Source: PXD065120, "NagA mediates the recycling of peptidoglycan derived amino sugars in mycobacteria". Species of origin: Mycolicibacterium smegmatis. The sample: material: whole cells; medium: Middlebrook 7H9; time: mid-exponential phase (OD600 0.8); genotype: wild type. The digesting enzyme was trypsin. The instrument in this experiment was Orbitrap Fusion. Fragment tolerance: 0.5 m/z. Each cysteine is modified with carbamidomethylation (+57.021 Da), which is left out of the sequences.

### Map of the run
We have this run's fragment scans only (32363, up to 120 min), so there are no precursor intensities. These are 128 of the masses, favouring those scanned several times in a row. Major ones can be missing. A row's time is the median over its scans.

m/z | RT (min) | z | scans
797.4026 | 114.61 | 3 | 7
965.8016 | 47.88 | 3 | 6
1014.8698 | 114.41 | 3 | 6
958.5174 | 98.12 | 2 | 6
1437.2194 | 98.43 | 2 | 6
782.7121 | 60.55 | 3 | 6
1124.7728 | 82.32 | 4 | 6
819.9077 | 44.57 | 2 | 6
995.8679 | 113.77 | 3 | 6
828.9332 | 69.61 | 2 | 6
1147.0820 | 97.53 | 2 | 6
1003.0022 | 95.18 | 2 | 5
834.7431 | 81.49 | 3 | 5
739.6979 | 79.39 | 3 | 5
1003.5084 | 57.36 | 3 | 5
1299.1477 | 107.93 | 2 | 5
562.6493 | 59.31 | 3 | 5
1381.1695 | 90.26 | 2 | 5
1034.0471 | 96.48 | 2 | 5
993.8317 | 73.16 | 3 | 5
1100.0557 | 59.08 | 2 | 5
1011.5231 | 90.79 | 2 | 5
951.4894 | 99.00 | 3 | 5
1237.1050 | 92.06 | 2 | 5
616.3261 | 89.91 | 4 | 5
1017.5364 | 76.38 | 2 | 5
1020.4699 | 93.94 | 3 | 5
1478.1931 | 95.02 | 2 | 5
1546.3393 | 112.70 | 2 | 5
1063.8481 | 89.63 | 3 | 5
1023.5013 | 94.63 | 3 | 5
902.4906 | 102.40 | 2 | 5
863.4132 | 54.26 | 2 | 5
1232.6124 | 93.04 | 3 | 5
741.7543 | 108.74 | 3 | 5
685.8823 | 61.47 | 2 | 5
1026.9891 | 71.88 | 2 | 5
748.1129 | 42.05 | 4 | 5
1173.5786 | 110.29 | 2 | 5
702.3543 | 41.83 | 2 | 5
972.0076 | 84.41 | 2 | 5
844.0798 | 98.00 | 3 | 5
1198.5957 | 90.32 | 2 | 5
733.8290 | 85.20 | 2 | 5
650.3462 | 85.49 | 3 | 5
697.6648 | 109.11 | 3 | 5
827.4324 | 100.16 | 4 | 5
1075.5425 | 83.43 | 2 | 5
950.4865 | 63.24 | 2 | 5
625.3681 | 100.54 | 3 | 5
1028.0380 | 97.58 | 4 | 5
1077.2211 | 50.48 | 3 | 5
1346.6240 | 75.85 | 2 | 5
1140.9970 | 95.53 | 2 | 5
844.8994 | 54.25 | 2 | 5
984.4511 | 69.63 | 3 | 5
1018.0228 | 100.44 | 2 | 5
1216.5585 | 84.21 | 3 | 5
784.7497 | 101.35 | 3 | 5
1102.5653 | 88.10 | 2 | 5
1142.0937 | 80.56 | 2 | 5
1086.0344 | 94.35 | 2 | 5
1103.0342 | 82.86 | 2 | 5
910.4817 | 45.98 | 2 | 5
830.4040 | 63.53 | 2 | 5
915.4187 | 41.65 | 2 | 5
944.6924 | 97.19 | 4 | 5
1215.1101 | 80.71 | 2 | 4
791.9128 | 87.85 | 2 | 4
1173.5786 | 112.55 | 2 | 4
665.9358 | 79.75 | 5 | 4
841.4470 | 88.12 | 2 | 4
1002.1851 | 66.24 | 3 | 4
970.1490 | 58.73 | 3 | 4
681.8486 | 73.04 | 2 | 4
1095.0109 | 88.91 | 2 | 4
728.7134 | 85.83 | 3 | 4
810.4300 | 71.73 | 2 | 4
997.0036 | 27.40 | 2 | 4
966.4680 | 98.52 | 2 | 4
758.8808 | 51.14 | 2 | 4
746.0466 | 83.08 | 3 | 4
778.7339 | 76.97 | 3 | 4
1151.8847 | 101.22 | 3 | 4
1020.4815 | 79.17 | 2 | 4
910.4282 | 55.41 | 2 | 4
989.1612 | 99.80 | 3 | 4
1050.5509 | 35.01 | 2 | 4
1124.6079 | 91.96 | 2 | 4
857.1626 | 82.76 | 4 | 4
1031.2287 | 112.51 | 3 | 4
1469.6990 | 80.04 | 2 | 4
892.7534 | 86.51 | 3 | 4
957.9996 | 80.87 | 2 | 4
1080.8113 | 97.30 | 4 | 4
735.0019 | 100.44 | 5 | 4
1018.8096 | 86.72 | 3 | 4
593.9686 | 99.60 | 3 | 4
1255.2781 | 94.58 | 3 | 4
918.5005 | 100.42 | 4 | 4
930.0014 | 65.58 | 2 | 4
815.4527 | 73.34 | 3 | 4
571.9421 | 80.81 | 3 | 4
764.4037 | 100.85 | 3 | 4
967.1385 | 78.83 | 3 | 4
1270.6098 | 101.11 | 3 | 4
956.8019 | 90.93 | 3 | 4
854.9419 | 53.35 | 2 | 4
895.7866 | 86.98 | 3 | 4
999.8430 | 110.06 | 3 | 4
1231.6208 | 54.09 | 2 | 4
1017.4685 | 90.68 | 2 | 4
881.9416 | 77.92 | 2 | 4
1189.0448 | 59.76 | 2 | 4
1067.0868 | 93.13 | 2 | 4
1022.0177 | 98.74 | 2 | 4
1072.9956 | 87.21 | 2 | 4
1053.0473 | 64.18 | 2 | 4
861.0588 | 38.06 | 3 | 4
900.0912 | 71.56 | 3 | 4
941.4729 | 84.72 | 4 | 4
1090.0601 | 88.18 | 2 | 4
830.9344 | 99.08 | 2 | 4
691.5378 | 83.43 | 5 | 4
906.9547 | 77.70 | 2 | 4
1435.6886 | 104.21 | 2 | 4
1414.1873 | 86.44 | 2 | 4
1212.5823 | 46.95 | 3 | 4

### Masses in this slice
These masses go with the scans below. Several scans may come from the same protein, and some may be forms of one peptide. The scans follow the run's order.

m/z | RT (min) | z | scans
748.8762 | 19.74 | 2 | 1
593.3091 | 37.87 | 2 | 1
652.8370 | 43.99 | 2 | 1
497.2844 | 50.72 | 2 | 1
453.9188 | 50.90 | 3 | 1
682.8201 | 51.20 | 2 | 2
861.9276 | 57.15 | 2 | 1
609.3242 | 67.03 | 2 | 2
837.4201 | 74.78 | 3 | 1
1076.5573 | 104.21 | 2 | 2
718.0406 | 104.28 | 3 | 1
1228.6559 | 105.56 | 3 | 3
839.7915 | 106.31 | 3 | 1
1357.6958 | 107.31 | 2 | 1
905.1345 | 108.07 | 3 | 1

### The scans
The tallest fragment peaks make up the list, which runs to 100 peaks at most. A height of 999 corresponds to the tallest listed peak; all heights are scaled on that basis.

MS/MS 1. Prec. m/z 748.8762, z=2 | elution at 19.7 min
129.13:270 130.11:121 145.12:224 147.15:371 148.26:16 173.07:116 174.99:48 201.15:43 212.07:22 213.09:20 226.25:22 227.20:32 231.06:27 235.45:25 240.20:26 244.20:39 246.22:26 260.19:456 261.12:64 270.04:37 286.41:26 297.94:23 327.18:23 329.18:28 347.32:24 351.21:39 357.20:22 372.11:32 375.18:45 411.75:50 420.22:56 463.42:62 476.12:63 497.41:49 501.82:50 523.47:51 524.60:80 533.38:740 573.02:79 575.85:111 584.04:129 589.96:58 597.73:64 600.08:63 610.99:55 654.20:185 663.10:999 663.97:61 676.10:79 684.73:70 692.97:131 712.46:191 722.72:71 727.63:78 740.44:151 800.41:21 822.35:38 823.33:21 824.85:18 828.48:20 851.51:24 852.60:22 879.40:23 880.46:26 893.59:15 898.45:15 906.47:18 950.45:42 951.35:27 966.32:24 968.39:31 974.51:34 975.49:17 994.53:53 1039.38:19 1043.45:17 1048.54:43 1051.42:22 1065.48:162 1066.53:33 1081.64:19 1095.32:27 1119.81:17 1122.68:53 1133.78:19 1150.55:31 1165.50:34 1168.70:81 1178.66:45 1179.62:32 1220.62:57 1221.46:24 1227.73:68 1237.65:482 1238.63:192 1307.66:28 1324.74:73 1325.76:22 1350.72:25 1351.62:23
Fragment matches:
147.15 → y1
260.19 → y2
375.18 → y3
974.51 → y9
1227.73 → y11
1324.74 → y12
663.10 → y12++
173.07 → b2
523.47 → b5
880.46 → b9
994.53 → b10
1122.68 → b11
1237.65 → b12
1350.72 → b13
129.13 → y1-H2O
828.48 → y8-NH3
1307.66 → y12-NH3
1220.62 → b12-NH3
145.12 → a2
975.49 → y9 iso1
1221.46 → b12-NH3 iso1
1238.63 → b12 iso1
1325.76 → y12 iso1
1351.62 → b13 iso1
Peptide: TAPPRENGGNQDIK
Conf.: high, 99%
Source protein: Formamidase (MSMEI_4264, I7FH52)

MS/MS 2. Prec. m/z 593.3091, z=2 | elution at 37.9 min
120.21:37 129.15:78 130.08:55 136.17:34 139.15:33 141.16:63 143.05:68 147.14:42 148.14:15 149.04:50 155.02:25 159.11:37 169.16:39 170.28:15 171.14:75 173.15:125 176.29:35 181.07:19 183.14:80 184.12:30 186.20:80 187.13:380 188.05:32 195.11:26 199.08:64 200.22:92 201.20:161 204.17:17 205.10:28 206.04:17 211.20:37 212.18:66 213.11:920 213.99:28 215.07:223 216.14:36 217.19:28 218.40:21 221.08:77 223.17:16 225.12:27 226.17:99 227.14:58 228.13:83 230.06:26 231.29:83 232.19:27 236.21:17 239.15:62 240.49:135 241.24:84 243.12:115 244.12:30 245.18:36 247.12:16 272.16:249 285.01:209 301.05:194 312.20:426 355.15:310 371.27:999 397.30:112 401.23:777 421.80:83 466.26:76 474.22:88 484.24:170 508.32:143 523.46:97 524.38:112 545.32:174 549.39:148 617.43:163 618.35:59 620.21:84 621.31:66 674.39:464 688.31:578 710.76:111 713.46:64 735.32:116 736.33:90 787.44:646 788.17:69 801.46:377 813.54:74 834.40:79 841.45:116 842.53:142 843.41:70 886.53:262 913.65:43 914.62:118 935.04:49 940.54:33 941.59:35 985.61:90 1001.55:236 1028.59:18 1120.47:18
Fragment matches:
401.23 → y3
617.43 → y5
688.31 → y6
801.46 → y7
914.62 → y8
985.61 → y9
201.20 → b2
272.16 → b3
183.14 → b2-H2O
173.15 → a2
618.35 → y5 iso1
Peptide: EAALIATDPER
Conf.: high, 99%
Source protein: Formamidase (MSMEI_4264, I7FH52)

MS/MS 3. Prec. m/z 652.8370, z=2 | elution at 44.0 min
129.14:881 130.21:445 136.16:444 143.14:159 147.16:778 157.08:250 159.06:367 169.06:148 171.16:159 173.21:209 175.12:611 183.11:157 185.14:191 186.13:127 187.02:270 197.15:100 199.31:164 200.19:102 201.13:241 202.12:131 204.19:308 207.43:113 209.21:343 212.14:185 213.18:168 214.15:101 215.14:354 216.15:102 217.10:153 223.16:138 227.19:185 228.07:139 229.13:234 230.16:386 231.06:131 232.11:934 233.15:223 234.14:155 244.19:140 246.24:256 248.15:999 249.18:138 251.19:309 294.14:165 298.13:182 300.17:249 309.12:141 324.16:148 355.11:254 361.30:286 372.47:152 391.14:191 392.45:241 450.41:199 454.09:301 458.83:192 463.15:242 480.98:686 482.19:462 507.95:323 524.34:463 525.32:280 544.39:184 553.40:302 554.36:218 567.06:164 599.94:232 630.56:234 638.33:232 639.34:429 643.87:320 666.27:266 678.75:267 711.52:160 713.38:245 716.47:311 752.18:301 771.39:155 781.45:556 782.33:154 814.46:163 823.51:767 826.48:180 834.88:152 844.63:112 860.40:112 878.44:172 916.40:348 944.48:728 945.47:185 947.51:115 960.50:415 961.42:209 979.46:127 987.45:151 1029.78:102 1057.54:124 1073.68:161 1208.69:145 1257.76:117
Fragment matches:
147.16 → y1
248.15 → y2
361.30 → y3
524.34 → y4
639.34 → y5
823.51 → y7
960.50 → y8
480.98 → y8++
1073.68 → y9
232.11 → b2
553.40 → b5
666.27 → b6
781.45 → b7
944.48 → b8
1057.54 → b9
129.14 → y1-H2O
204.19 → a2
643.87 → prec-H2O++
136.16 → imm Y
782.33 → b7 iso1
945.47 → b8 iso1
961.42 → y8 iso1
Peptide: ACLHAIDYLTK
Conf.: high, 99%
Source protein: Formamidase (MSMEI_4264, I7FH52)

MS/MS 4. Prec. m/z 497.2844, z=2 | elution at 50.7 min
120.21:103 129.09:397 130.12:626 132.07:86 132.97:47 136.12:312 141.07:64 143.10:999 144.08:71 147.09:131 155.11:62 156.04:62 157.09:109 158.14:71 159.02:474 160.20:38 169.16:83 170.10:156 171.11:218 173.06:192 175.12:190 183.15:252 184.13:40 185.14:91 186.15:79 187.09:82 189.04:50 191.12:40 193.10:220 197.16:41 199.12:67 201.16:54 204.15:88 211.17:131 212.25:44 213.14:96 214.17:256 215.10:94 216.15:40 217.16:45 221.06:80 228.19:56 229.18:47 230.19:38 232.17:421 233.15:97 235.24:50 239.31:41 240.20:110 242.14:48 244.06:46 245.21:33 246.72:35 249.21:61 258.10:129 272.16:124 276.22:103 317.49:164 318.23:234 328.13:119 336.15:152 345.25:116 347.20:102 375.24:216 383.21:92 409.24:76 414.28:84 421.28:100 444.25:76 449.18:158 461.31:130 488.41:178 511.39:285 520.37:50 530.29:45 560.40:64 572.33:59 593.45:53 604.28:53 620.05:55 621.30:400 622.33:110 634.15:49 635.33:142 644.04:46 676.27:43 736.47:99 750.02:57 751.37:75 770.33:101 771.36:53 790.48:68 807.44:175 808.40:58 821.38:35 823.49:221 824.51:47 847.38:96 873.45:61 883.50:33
Fragment matches:
147.09 → y1
276.22 → y2
375.24 → y3
635.33 → y5
318.23 → y5++
736.47 → y6
823.49 → y7
171.11 → b2
258.10 → b3
847.38 → b8
129.09 → y1-H2O
130.12 → y1-NH3
240.20 → b3-H2O
143.10 → a2
120.21 → imm F
824.51 → y7 iso1
Peptide: GISTFIVEK
Conf.: high, 99%
Source protein: Acyl-CoA dehydrogenase (fadE9, I7G5S1)

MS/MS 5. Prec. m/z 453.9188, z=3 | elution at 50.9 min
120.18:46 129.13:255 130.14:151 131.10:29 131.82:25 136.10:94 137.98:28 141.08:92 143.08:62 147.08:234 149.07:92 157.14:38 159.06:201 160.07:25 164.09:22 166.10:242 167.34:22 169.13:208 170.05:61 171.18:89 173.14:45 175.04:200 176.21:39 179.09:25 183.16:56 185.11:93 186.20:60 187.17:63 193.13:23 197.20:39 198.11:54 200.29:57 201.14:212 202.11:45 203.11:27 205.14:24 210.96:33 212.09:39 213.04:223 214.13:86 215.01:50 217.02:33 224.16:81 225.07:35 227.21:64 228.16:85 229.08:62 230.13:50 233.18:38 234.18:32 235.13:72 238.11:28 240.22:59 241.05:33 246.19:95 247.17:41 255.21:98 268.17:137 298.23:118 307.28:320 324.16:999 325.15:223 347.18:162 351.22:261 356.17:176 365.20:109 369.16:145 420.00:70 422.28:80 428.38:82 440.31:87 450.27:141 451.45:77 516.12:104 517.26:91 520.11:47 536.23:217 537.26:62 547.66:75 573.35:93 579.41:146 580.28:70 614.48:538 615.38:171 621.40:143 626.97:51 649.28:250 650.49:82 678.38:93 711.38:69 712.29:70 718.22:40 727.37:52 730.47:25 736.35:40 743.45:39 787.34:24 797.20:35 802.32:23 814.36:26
Fragment matches:
147.08 → y1
246.19 → y2
347.18 → y3
614.48 → y6
307.28 → y6++
711.38 → y7
356.17 → y7++
324.16 → b2
536.23 → b4
649.28 → b5
422.28 → b7++
129.13 → y1-H2O
228.16 → y2-H2O
159.06 → imm W
537.26 → b4 iso1
615.38 → y6 iso1
Peptide: WHPDIPPAVTVK
Conf.: high, 99%
Source protein: Formamidase (MSMEI_4264, I7FH52)

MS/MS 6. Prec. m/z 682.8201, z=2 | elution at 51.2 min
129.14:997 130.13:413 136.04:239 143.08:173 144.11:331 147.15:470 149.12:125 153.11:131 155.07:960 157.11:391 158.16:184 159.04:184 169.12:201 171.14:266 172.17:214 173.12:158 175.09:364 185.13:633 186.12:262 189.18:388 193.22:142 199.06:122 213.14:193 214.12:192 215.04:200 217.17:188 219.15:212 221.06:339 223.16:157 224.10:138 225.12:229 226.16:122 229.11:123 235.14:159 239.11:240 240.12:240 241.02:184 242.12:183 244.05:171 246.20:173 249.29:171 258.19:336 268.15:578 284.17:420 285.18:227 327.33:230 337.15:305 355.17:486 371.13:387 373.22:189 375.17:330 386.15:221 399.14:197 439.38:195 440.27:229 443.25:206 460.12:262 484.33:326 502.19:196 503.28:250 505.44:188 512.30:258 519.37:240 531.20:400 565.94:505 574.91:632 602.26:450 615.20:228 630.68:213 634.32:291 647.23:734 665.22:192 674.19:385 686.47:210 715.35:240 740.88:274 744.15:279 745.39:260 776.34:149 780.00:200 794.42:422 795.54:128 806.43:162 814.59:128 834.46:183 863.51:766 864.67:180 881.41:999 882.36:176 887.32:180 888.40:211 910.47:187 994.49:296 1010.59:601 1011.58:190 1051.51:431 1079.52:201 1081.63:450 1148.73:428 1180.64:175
Fragment matches:
147.15 → y1
519.37 → y4
647.23 → y6
794.42 → y7
881.41 → y8
994.49 → y9
1051.51 → y10
1148.73 → y11
574.91 → y11++
217.17 → b2
371.13 → b4
484.33 → b5
129.14 → y1-H2O
502.19 → y4-NH3
776.34 → y7-H2O
199.06 → b2-H2O
189.18 → a2
674.19 → prec-H2O++
795.54 → y7 iso1
882.36 → y8 iso1
Peptide: DTPGLSFGADEQK
Conf.: high, 99%
Source protein: Acyl-CoA dehydrogenase (fadE9, I7G5S1)

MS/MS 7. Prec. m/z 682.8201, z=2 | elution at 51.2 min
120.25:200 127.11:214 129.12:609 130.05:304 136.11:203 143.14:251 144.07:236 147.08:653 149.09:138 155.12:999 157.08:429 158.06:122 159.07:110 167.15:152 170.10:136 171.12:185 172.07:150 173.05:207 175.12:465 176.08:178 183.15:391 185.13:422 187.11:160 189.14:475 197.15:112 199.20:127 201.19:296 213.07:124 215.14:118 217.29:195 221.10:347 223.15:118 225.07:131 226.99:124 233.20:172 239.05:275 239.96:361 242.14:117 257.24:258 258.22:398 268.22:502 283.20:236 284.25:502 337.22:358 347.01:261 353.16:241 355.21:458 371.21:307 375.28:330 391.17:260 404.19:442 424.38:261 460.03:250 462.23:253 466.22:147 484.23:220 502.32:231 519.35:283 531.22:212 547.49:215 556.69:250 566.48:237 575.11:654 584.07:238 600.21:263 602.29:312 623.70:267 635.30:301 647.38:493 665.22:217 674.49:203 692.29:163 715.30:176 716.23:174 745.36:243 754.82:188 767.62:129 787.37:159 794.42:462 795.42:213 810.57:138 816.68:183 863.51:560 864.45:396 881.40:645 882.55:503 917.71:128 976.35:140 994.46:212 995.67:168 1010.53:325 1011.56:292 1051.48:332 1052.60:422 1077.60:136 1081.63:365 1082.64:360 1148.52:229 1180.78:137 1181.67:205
Same precursor as scan 6 and at about the same time. Shared peaks include scan 6's y1, y4, y6, y7, y8, y9, y10 and y11.
Fragment matches:
147.08 → y1
404.19 → y3
519.35 → y4
647.38 → y6
794.42 → y7
881.40 → y8
994.46 → y9
1051.48 → y10
1148.52 → y11
371.21 → b4
484.23 → b5
129.12 → y1-H2O
353.16 → b4-H2O
466.22 → b5-H2O
189.14 → a2
795.42 → y7 iso1
Peptide: DTPGLSFGADEQK
Conf.: high, 99%
Source protein: Acyl-CoA dehydrogenase (fadE9, I7G5S1)

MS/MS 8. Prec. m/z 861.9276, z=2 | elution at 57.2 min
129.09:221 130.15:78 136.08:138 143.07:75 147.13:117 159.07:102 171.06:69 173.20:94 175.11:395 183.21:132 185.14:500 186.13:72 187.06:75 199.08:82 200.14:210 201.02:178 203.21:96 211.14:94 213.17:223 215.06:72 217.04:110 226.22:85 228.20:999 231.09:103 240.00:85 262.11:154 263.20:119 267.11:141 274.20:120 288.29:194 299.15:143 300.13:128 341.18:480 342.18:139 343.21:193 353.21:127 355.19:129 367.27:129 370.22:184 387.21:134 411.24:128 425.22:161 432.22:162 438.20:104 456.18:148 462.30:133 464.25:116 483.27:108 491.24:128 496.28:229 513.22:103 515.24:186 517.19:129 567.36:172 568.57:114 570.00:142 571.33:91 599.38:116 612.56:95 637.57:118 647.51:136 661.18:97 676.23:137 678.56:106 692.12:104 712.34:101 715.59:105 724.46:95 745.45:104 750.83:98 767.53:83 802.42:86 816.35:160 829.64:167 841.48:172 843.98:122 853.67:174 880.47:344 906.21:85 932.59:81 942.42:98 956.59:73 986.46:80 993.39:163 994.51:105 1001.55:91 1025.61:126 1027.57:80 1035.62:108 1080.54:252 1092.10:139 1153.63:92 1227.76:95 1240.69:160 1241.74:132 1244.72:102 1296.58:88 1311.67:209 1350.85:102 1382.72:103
Fragment matches:
147.13 → y1
262.11 → y2
425.22 → y3
496.28 → y4
567.36 → y5
880.47 → y9
1080.54 → y11
1240.69 → y12
1311.67 → y13
1382.72 → y14
228.20 → b2
341.18 → b3
483.27 → b5
1227.76 → b13
211.14 → b2-NH3
712.34 → b7-H2O
200.14 → a2
136.08 → imm Y
1241.74 → y12 iso1
Peptide: INIAACSLGGAQAAYDK
Conf.: high, 99%
Source protein: Acyl-CoA dehydrogenase (fadE9, I7G5S1)

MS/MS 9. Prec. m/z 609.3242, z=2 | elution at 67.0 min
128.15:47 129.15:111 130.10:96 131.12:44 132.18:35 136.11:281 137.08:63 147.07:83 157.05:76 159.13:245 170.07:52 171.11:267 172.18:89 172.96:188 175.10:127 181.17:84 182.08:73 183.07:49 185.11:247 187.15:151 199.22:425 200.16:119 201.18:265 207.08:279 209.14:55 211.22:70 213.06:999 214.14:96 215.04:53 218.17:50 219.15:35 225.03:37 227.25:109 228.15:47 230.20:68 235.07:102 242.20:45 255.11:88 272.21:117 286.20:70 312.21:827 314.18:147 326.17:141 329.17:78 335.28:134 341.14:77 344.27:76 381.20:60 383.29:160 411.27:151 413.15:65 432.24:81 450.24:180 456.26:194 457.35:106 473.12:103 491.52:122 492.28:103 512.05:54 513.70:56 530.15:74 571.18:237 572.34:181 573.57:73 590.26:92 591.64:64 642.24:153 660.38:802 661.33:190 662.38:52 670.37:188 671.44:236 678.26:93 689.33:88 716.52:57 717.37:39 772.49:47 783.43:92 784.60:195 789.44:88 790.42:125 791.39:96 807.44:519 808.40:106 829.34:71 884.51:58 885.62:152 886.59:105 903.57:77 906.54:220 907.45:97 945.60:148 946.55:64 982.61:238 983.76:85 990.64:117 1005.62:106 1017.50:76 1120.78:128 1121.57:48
Fragment matches:
147.07 → y1
335.28 → y3
450.24 → y4
660.38 → y6
807.44 → y7
906.54 → y8
1005.62 → y9
213.06 → b2
312.21 → b3
411.27 → b4
129.15 → y1-H2O
230.20 → y2-H2O
432.24 → y4-H2O
789.44 → y7-H2O
790.42 → y7-NH3
185.11 → a2
383.29 → a4
661.33 → y6 iso1
808.40 → y7 iso1
907.45 → y8 iso1
Peptide: PDVVFPLDSTK
Conf.: high, 99%
Source protein: Formamidase (MSMEI_4264, I7FH52)

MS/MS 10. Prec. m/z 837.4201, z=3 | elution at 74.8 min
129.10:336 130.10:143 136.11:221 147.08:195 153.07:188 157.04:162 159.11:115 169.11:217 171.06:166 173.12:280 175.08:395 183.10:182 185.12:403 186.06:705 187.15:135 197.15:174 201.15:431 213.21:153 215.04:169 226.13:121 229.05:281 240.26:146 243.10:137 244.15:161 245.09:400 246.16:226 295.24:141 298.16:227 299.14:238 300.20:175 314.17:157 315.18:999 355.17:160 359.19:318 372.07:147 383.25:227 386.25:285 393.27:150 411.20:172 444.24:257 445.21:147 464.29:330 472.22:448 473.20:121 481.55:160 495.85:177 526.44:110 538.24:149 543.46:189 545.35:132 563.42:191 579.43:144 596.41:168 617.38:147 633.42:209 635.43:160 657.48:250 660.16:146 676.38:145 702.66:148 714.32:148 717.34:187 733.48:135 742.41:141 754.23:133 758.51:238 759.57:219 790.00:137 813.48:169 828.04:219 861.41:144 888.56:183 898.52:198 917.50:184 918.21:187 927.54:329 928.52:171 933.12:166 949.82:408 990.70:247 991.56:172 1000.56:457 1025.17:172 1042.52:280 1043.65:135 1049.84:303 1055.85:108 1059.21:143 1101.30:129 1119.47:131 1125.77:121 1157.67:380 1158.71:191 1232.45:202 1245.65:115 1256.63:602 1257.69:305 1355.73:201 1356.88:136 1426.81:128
Fragment matches:
175.08 → y1
246.16 → y2
393.27 → y3
197.15 → y3++
464.29 → y4
563.42 → y5
676.38 → y6
813.48 → y7
927.54 → y9
1042.52 → y10
1157.67 → y11
579.43 → y11++
1256.63 → y12
1355.73 → y13
1426.81 → y14
949.82 → y18++
186.06 → b2
315.18 → b3
918.21 → b18++
545.35 → y5-H2O
169.11 → b2-NH3
298.16 → b3-NH3
411.20 → b4-NH3
928.52 → y9 iso1
1043.65 → y10 iso1
1158.71 → y11 iso1
1257.69 → y12 iso1
1356.88 → y13 iso1
Peptide: ANEIGQPM[Oxidation]NIAVVDDGGHLVAFAR
Conf.: high, 99%
Source protein: Protein glcG (MSMEI_1507, I7F8U3)

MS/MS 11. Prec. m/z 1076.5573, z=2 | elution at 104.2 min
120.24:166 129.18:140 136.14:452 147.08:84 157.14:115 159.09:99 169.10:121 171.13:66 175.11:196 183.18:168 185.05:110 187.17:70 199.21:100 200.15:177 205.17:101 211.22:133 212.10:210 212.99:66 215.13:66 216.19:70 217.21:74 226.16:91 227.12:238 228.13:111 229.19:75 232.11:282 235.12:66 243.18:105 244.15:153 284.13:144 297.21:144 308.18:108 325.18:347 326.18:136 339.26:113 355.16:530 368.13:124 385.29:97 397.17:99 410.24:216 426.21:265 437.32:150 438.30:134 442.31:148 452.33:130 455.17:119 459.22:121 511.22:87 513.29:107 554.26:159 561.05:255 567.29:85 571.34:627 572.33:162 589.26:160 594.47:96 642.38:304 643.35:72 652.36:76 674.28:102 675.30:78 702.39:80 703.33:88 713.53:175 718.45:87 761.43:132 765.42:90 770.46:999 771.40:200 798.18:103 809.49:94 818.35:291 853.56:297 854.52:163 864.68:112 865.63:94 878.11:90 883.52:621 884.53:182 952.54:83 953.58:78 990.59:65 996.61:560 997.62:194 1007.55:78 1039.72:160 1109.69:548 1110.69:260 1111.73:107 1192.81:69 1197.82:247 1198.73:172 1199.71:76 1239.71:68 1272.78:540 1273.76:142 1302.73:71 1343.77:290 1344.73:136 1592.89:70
Fragment matches:
175.11 → y1
232.11 → y2
571.34 → y5
642.38 → y6
713.53 → y7
770.46 → y8
883.52 → y9
996.61 → y10
1109.69 → y11
1272.78 → y12
1343.77 → y13
205.17 → b2
368.13 → b3
455.17 → b4
809.49 → b7
157.14 → y1-H2O
215.13 → y2-NH3
554.26 → y5-NH3
187.17 → b2-H2O
136.14 → imm Y
572.33 → y5 iso1
643.35 → y6 iso1
771.40 → y8 iso1
884.53 → y9 iso1
997.62 → y10 iso1
1110.69 → y11 iso1
1273.76 → y12 iso1
1344.73 → y13 iso1
Peptide: FGYSPEQAYLLLGAAPIEGR
Conf.: high, 99%
Source protein: Formamidase (MSMEI_4264, I7FH52)

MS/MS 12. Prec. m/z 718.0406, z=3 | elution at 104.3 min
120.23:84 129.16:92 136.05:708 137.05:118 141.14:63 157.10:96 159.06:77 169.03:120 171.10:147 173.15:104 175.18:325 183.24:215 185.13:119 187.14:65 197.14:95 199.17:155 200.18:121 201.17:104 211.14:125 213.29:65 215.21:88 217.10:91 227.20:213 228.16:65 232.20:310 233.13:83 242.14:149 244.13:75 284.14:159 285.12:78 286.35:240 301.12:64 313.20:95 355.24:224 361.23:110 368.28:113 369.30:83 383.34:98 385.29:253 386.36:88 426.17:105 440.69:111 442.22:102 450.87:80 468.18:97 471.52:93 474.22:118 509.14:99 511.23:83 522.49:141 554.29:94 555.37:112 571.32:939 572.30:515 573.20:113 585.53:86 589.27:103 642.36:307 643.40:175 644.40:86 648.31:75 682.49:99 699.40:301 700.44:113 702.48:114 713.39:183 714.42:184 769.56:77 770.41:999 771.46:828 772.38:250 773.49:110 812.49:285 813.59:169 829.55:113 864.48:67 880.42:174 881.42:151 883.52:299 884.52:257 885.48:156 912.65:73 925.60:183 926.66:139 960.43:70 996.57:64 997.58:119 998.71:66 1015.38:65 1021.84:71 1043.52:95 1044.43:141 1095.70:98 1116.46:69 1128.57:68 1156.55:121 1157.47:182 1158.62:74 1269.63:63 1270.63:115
The same neutral mass as scan 11, in a different charge state and at about the same time. Recurring here: scan 11's y1, y2, y5, y6, y7, y8, y9 and y10.
Fragment matches:
175.18 → y1
232.20 → y2
361.23 → y3
474.22 → y4
571.32 → y5
286.35 → y5++
642.36 → y6
713.39 → y7
770.41 → y8
883.52 → y9
442.22 → y9++
996.57 → y10
555.37 → y11++
368.28 → b3
880.42 → b8
1043.52 → b9
1156.55 → b10
1269.63 → b11
157.10 → y1-H2O
554.29 → y5-NH3
187.14 → b2-H2O
1015.38 → a9
136.05 → imm Y
Peptide: FGYSPEQAYLLLGAAPIEGR
Conf.: high, 99%
Source protein: Formamidase (MSMEI_4264, I7FH52)

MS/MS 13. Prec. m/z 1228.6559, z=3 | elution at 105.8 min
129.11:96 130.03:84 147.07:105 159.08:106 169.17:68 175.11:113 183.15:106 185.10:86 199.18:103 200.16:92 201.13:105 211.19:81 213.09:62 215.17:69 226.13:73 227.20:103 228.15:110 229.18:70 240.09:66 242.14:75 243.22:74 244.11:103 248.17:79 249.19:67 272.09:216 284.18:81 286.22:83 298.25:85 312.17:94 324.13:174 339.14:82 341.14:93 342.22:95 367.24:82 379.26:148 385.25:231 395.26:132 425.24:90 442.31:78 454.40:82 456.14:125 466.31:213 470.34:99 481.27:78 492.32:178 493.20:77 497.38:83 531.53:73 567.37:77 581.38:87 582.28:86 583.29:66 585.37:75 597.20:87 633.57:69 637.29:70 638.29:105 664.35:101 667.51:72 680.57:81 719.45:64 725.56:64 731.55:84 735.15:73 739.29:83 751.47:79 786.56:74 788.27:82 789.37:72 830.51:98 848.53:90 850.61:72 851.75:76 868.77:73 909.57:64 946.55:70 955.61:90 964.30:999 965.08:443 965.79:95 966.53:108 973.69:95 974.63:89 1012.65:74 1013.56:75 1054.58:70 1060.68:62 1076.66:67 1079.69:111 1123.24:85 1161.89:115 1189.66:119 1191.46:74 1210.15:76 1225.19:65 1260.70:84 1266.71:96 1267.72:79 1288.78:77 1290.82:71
Fragment matches:
147.07 → y1
248.17 → y2
395.26 → y3
466.31 → y4
581.38 → y5
638.29 → y6
739.29 → y7
909.57 → y9
966.53 → y10
1079.69 → y11
964.30 → y19++
201.13 → b2
272.09 → b3
385.25 → b4
1266.71 → b12
129.11 → y1-H2O
183.15 → b2-H2O
367.24 → b4-H2O
244.11 → a3
470.34 → a5
1267.72 → b12 iso1
Peptide: EAALIATDPERVPPLALPPEPQDAILGGLTGDAFTK
Conf.: fairly high, 90%
Source protein: Formamidase (MSMEI_4264, I7FH52)

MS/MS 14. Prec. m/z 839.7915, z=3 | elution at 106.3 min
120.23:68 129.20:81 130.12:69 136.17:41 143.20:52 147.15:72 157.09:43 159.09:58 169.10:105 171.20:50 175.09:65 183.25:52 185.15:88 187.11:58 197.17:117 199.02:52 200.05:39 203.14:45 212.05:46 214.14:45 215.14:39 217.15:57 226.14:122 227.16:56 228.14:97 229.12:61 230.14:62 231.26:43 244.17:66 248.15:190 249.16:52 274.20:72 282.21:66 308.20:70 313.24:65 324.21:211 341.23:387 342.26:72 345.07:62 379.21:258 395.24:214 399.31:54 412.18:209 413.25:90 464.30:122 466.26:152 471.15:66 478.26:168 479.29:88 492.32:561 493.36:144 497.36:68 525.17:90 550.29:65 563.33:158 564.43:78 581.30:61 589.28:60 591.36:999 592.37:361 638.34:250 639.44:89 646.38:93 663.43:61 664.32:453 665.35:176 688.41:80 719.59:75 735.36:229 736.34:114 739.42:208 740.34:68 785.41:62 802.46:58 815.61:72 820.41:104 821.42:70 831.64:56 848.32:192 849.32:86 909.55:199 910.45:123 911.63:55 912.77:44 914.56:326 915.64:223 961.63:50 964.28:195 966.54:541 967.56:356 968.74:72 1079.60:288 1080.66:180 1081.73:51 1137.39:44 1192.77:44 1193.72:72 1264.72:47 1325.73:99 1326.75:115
Relative to scan 13, the neutral mass is about 1166.59 Da lighter. The peaks in common include scan 13's y4, y5, y6, y7, y9, y10, y11 and y19++.
Fragment matches:
147.15 → y1
248.15 → y2
395.24 → y3
466.26 → y4
581.30 → y5
638.34 → y6
739.42 → y7
909.55 → y9
966.54 → y10
1079.60 → y11
1192.77 → y12
802.46 → y16++
964.28 → y19++
197.17 → b2
478.26 → b5
591.36 → b6
688.41 → b7
914.56 → b9
1325.73 → b13
663.43 → b13++
129.20 → y1-H2O
230.14 → y2-H2O
563.33 → y5-H2O
169.10 → a2
120.23 → imm F
564.43 → y5-H2O iso1
592.37 → b6 iso1
639.44 → y6 iso1
740.34 → y7 iso1
910.45 → y9 iso1
967.56 → y10 iso1
1080.66 → y11 iso1
Peptide: VPPLALPPEPQDAILGGLTGDAFTK
Conf.: high, 99%
Source protein: Formamidase (MSMEI_4264, I7FH52)

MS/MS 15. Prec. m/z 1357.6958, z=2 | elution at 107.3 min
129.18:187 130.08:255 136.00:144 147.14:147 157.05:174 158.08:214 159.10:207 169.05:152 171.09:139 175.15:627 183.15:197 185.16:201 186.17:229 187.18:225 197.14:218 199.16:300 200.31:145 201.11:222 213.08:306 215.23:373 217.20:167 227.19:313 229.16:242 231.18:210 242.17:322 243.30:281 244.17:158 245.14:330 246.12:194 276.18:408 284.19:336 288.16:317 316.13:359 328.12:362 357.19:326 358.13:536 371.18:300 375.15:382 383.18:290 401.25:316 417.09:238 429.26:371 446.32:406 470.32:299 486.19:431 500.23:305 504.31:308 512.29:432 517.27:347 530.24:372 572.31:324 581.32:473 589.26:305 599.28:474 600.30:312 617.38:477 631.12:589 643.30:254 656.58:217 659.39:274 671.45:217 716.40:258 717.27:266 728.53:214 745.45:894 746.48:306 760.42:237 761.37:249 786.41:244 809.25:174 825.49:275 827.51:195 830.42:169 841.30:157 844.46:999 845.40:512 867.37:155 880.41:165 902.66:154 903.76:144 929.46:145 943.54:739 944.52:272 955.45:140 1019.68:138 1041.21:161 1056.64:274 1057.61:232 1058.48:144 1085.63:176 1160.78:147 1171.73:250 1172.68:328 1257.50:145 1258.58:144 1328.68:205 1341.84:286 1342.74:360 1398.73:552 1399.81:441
Fragment matches:
175.15 → y1
276.18 → y2
446.32 → y4
517.27 → y5
745.45 → y7
844.46 → y8
943.54 → y9
1056.64 → y10
1171.73 → y11
1341.84 → y13
671.45 → y13++
1398.73 → y14
375.15 → b4
504.31 → b5
617.38 → b6
716.40 → b7
157.05 → y1-H2O
158.08 → y1-NH3
171.09 → b2-H2O
242.17 → b3-H2O
357.19 → b4-H2O
486.19 → b5-H2O
599.28 → b6-H2O
589.26 → a6
827.51 → y8-NH3 or b8-H2O
746.48 → y7 iso1
944.52 → y9 iso1
1057.61 → y10 iso1
1399.81 → y14 iso1
Peptide: STADELVETAEGLGGLDIVVNNAGITR
Conf.: high, 99%
Source protein: Short-chain dehydrogenase/reductase SDR (MSMEI_5743, I7G970)

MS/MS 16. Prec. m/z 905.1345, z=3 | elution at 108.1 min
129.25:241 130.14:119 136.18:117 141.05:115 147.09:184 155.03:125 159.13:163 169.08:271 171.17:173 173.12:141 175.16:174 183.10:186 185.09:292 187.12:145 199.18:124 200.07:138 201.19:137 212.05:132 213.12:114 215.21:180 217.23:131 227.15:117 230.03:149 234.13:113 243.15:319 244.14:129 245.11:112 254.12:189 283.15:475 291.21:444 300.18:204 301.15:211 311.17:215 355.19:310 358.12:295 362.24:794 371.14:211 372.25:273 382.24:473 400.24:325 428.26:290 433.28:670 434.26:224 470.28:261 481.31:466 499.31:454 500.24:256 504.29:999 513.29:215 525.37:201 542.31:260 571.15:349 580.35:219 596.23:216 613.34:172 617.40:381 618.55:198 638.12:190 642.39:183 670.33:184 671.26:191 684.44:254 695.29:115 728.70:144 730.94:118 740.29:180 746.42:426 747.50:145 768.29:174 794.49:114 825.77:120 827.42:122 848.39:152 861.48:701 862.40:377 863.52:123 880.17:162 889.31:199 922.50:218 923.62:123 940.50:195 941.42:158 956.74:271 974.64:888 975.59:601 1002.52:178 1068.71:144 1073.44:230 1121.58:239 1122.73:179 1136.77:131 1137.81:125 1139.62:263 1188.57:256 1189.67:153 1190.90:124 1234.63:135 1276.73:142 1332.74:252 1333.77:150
Fragment matches:
147.09 → y1
234.13 → y2
291.21 → y3
362.24 → y4
433.28 → y5
504.29 → y6
617.40 → y7
746.42 → y8
861.48 → y9
974.64 → y10
1188.57 → y12
1332.74 → y14
200.07 → b3
301.15 → b4
400.24 → b5
499.31 → b6
827.42 → b9
940.50 → b10
1139.62 → b13
283.15 → b4-H2O
382.24 → b5-H2O
481.31 → b6-H2O
580.35 → b7-H2O
922.50 → b10-H2O
372.25 → a5
684.44 → a8
217.23 → y5++ or y2-NH3
434.26 → y5 iso1
618.55 → y7 iso1
747.50 → y8 iso1
862.40 → y9 iso1
923.62 → b10-H2O iso1
975.59 → y10 iso1
1189.67 → y12 iso1
1333.77 → y14 iso1
Peptide: AGATVVVNDIAGALEGSDVLDEIAAAGSK
Conf.: high, 99%
Source protein: Short-chain dehydrogenase/reductase SDR (MSMEI_5743, I7G970)

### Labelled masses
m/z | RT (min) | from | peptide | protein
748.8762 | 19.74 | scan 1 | TAPPRENGGNQDIK | Formamidase (I7FH52)
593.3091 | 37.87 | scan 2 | EAALIATDPER | Formamidase (I7FH52)
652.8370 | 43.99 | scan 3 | ACLHAIDYLTK | Formamidase (I7FH52)
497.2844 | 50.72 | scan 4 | GISTFIVEK | fadE9
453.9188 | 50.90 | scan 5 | WHPDIPPAVTVK | Formamidase (I7FH52)
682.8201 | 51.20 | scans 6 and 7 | DTPGLSFGADEQK | fadE9
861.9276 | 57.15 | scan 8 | INIAACSLGGAQAAYDK | fadE9
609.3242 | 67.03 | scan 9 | PDVVFPLDSTK | Formamidase (I7FH52)
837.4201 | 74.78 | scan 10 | ANEIGQPM[Oxidation]NIAVVDDGGHLVAFAR | Protein glcG (I7F8U3)
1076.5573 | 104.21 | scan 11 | FGYSPEQAYLLLGAAPIEGR | Formamidase (I7FH52)
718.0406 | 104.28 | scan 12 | FGYSPEQAYLLLGAAPIEGR | Formamidase (I7FH52)
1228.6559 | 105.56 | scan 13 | EAALIATDPERVPPLALPPEPQDAILGGLTGDAFTK | Formamidase (I7FH52)
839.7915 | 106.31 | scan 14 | VPPLALPPEPQDAILGGLTGDAFTK | Formamidase (I7FH52)
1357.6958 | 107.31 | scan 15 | STADELVETAEGLGGLDIVVNNAGITR | Short-chain dehydrogenase/reductase SDR (I7G970)
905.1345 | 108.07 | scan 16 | AGATVVVNDIAGALEGSDVLDEIAAAGSK | Short-chain dehydrogenase/reductase SDR (I7G970)

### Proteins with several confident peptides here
- Scans 1, 2, 3, 5, 9, 11, 12, 13 and 14: 8 peptides of Formamidase (MSMEI_4264, I7FH52). These scans cover residues 2-12, 25-36, 180-215, 223-236 and 341-371 of its 418 residues.
- Scans 4, 6, 7 and 8: 3 peptides of Acyl-CoA dehydrogenase (fadE9, I7G5S1). These scans cover residues 179-200 and 244-260 of its 395 residues.
- Scans 15 and 16: 2 peptides of Short-chain dehydrogenase/reductase SDR (MSMEI_5743, I7G970). These scans cover residues 45-73 and 85-111 of its 316 residues.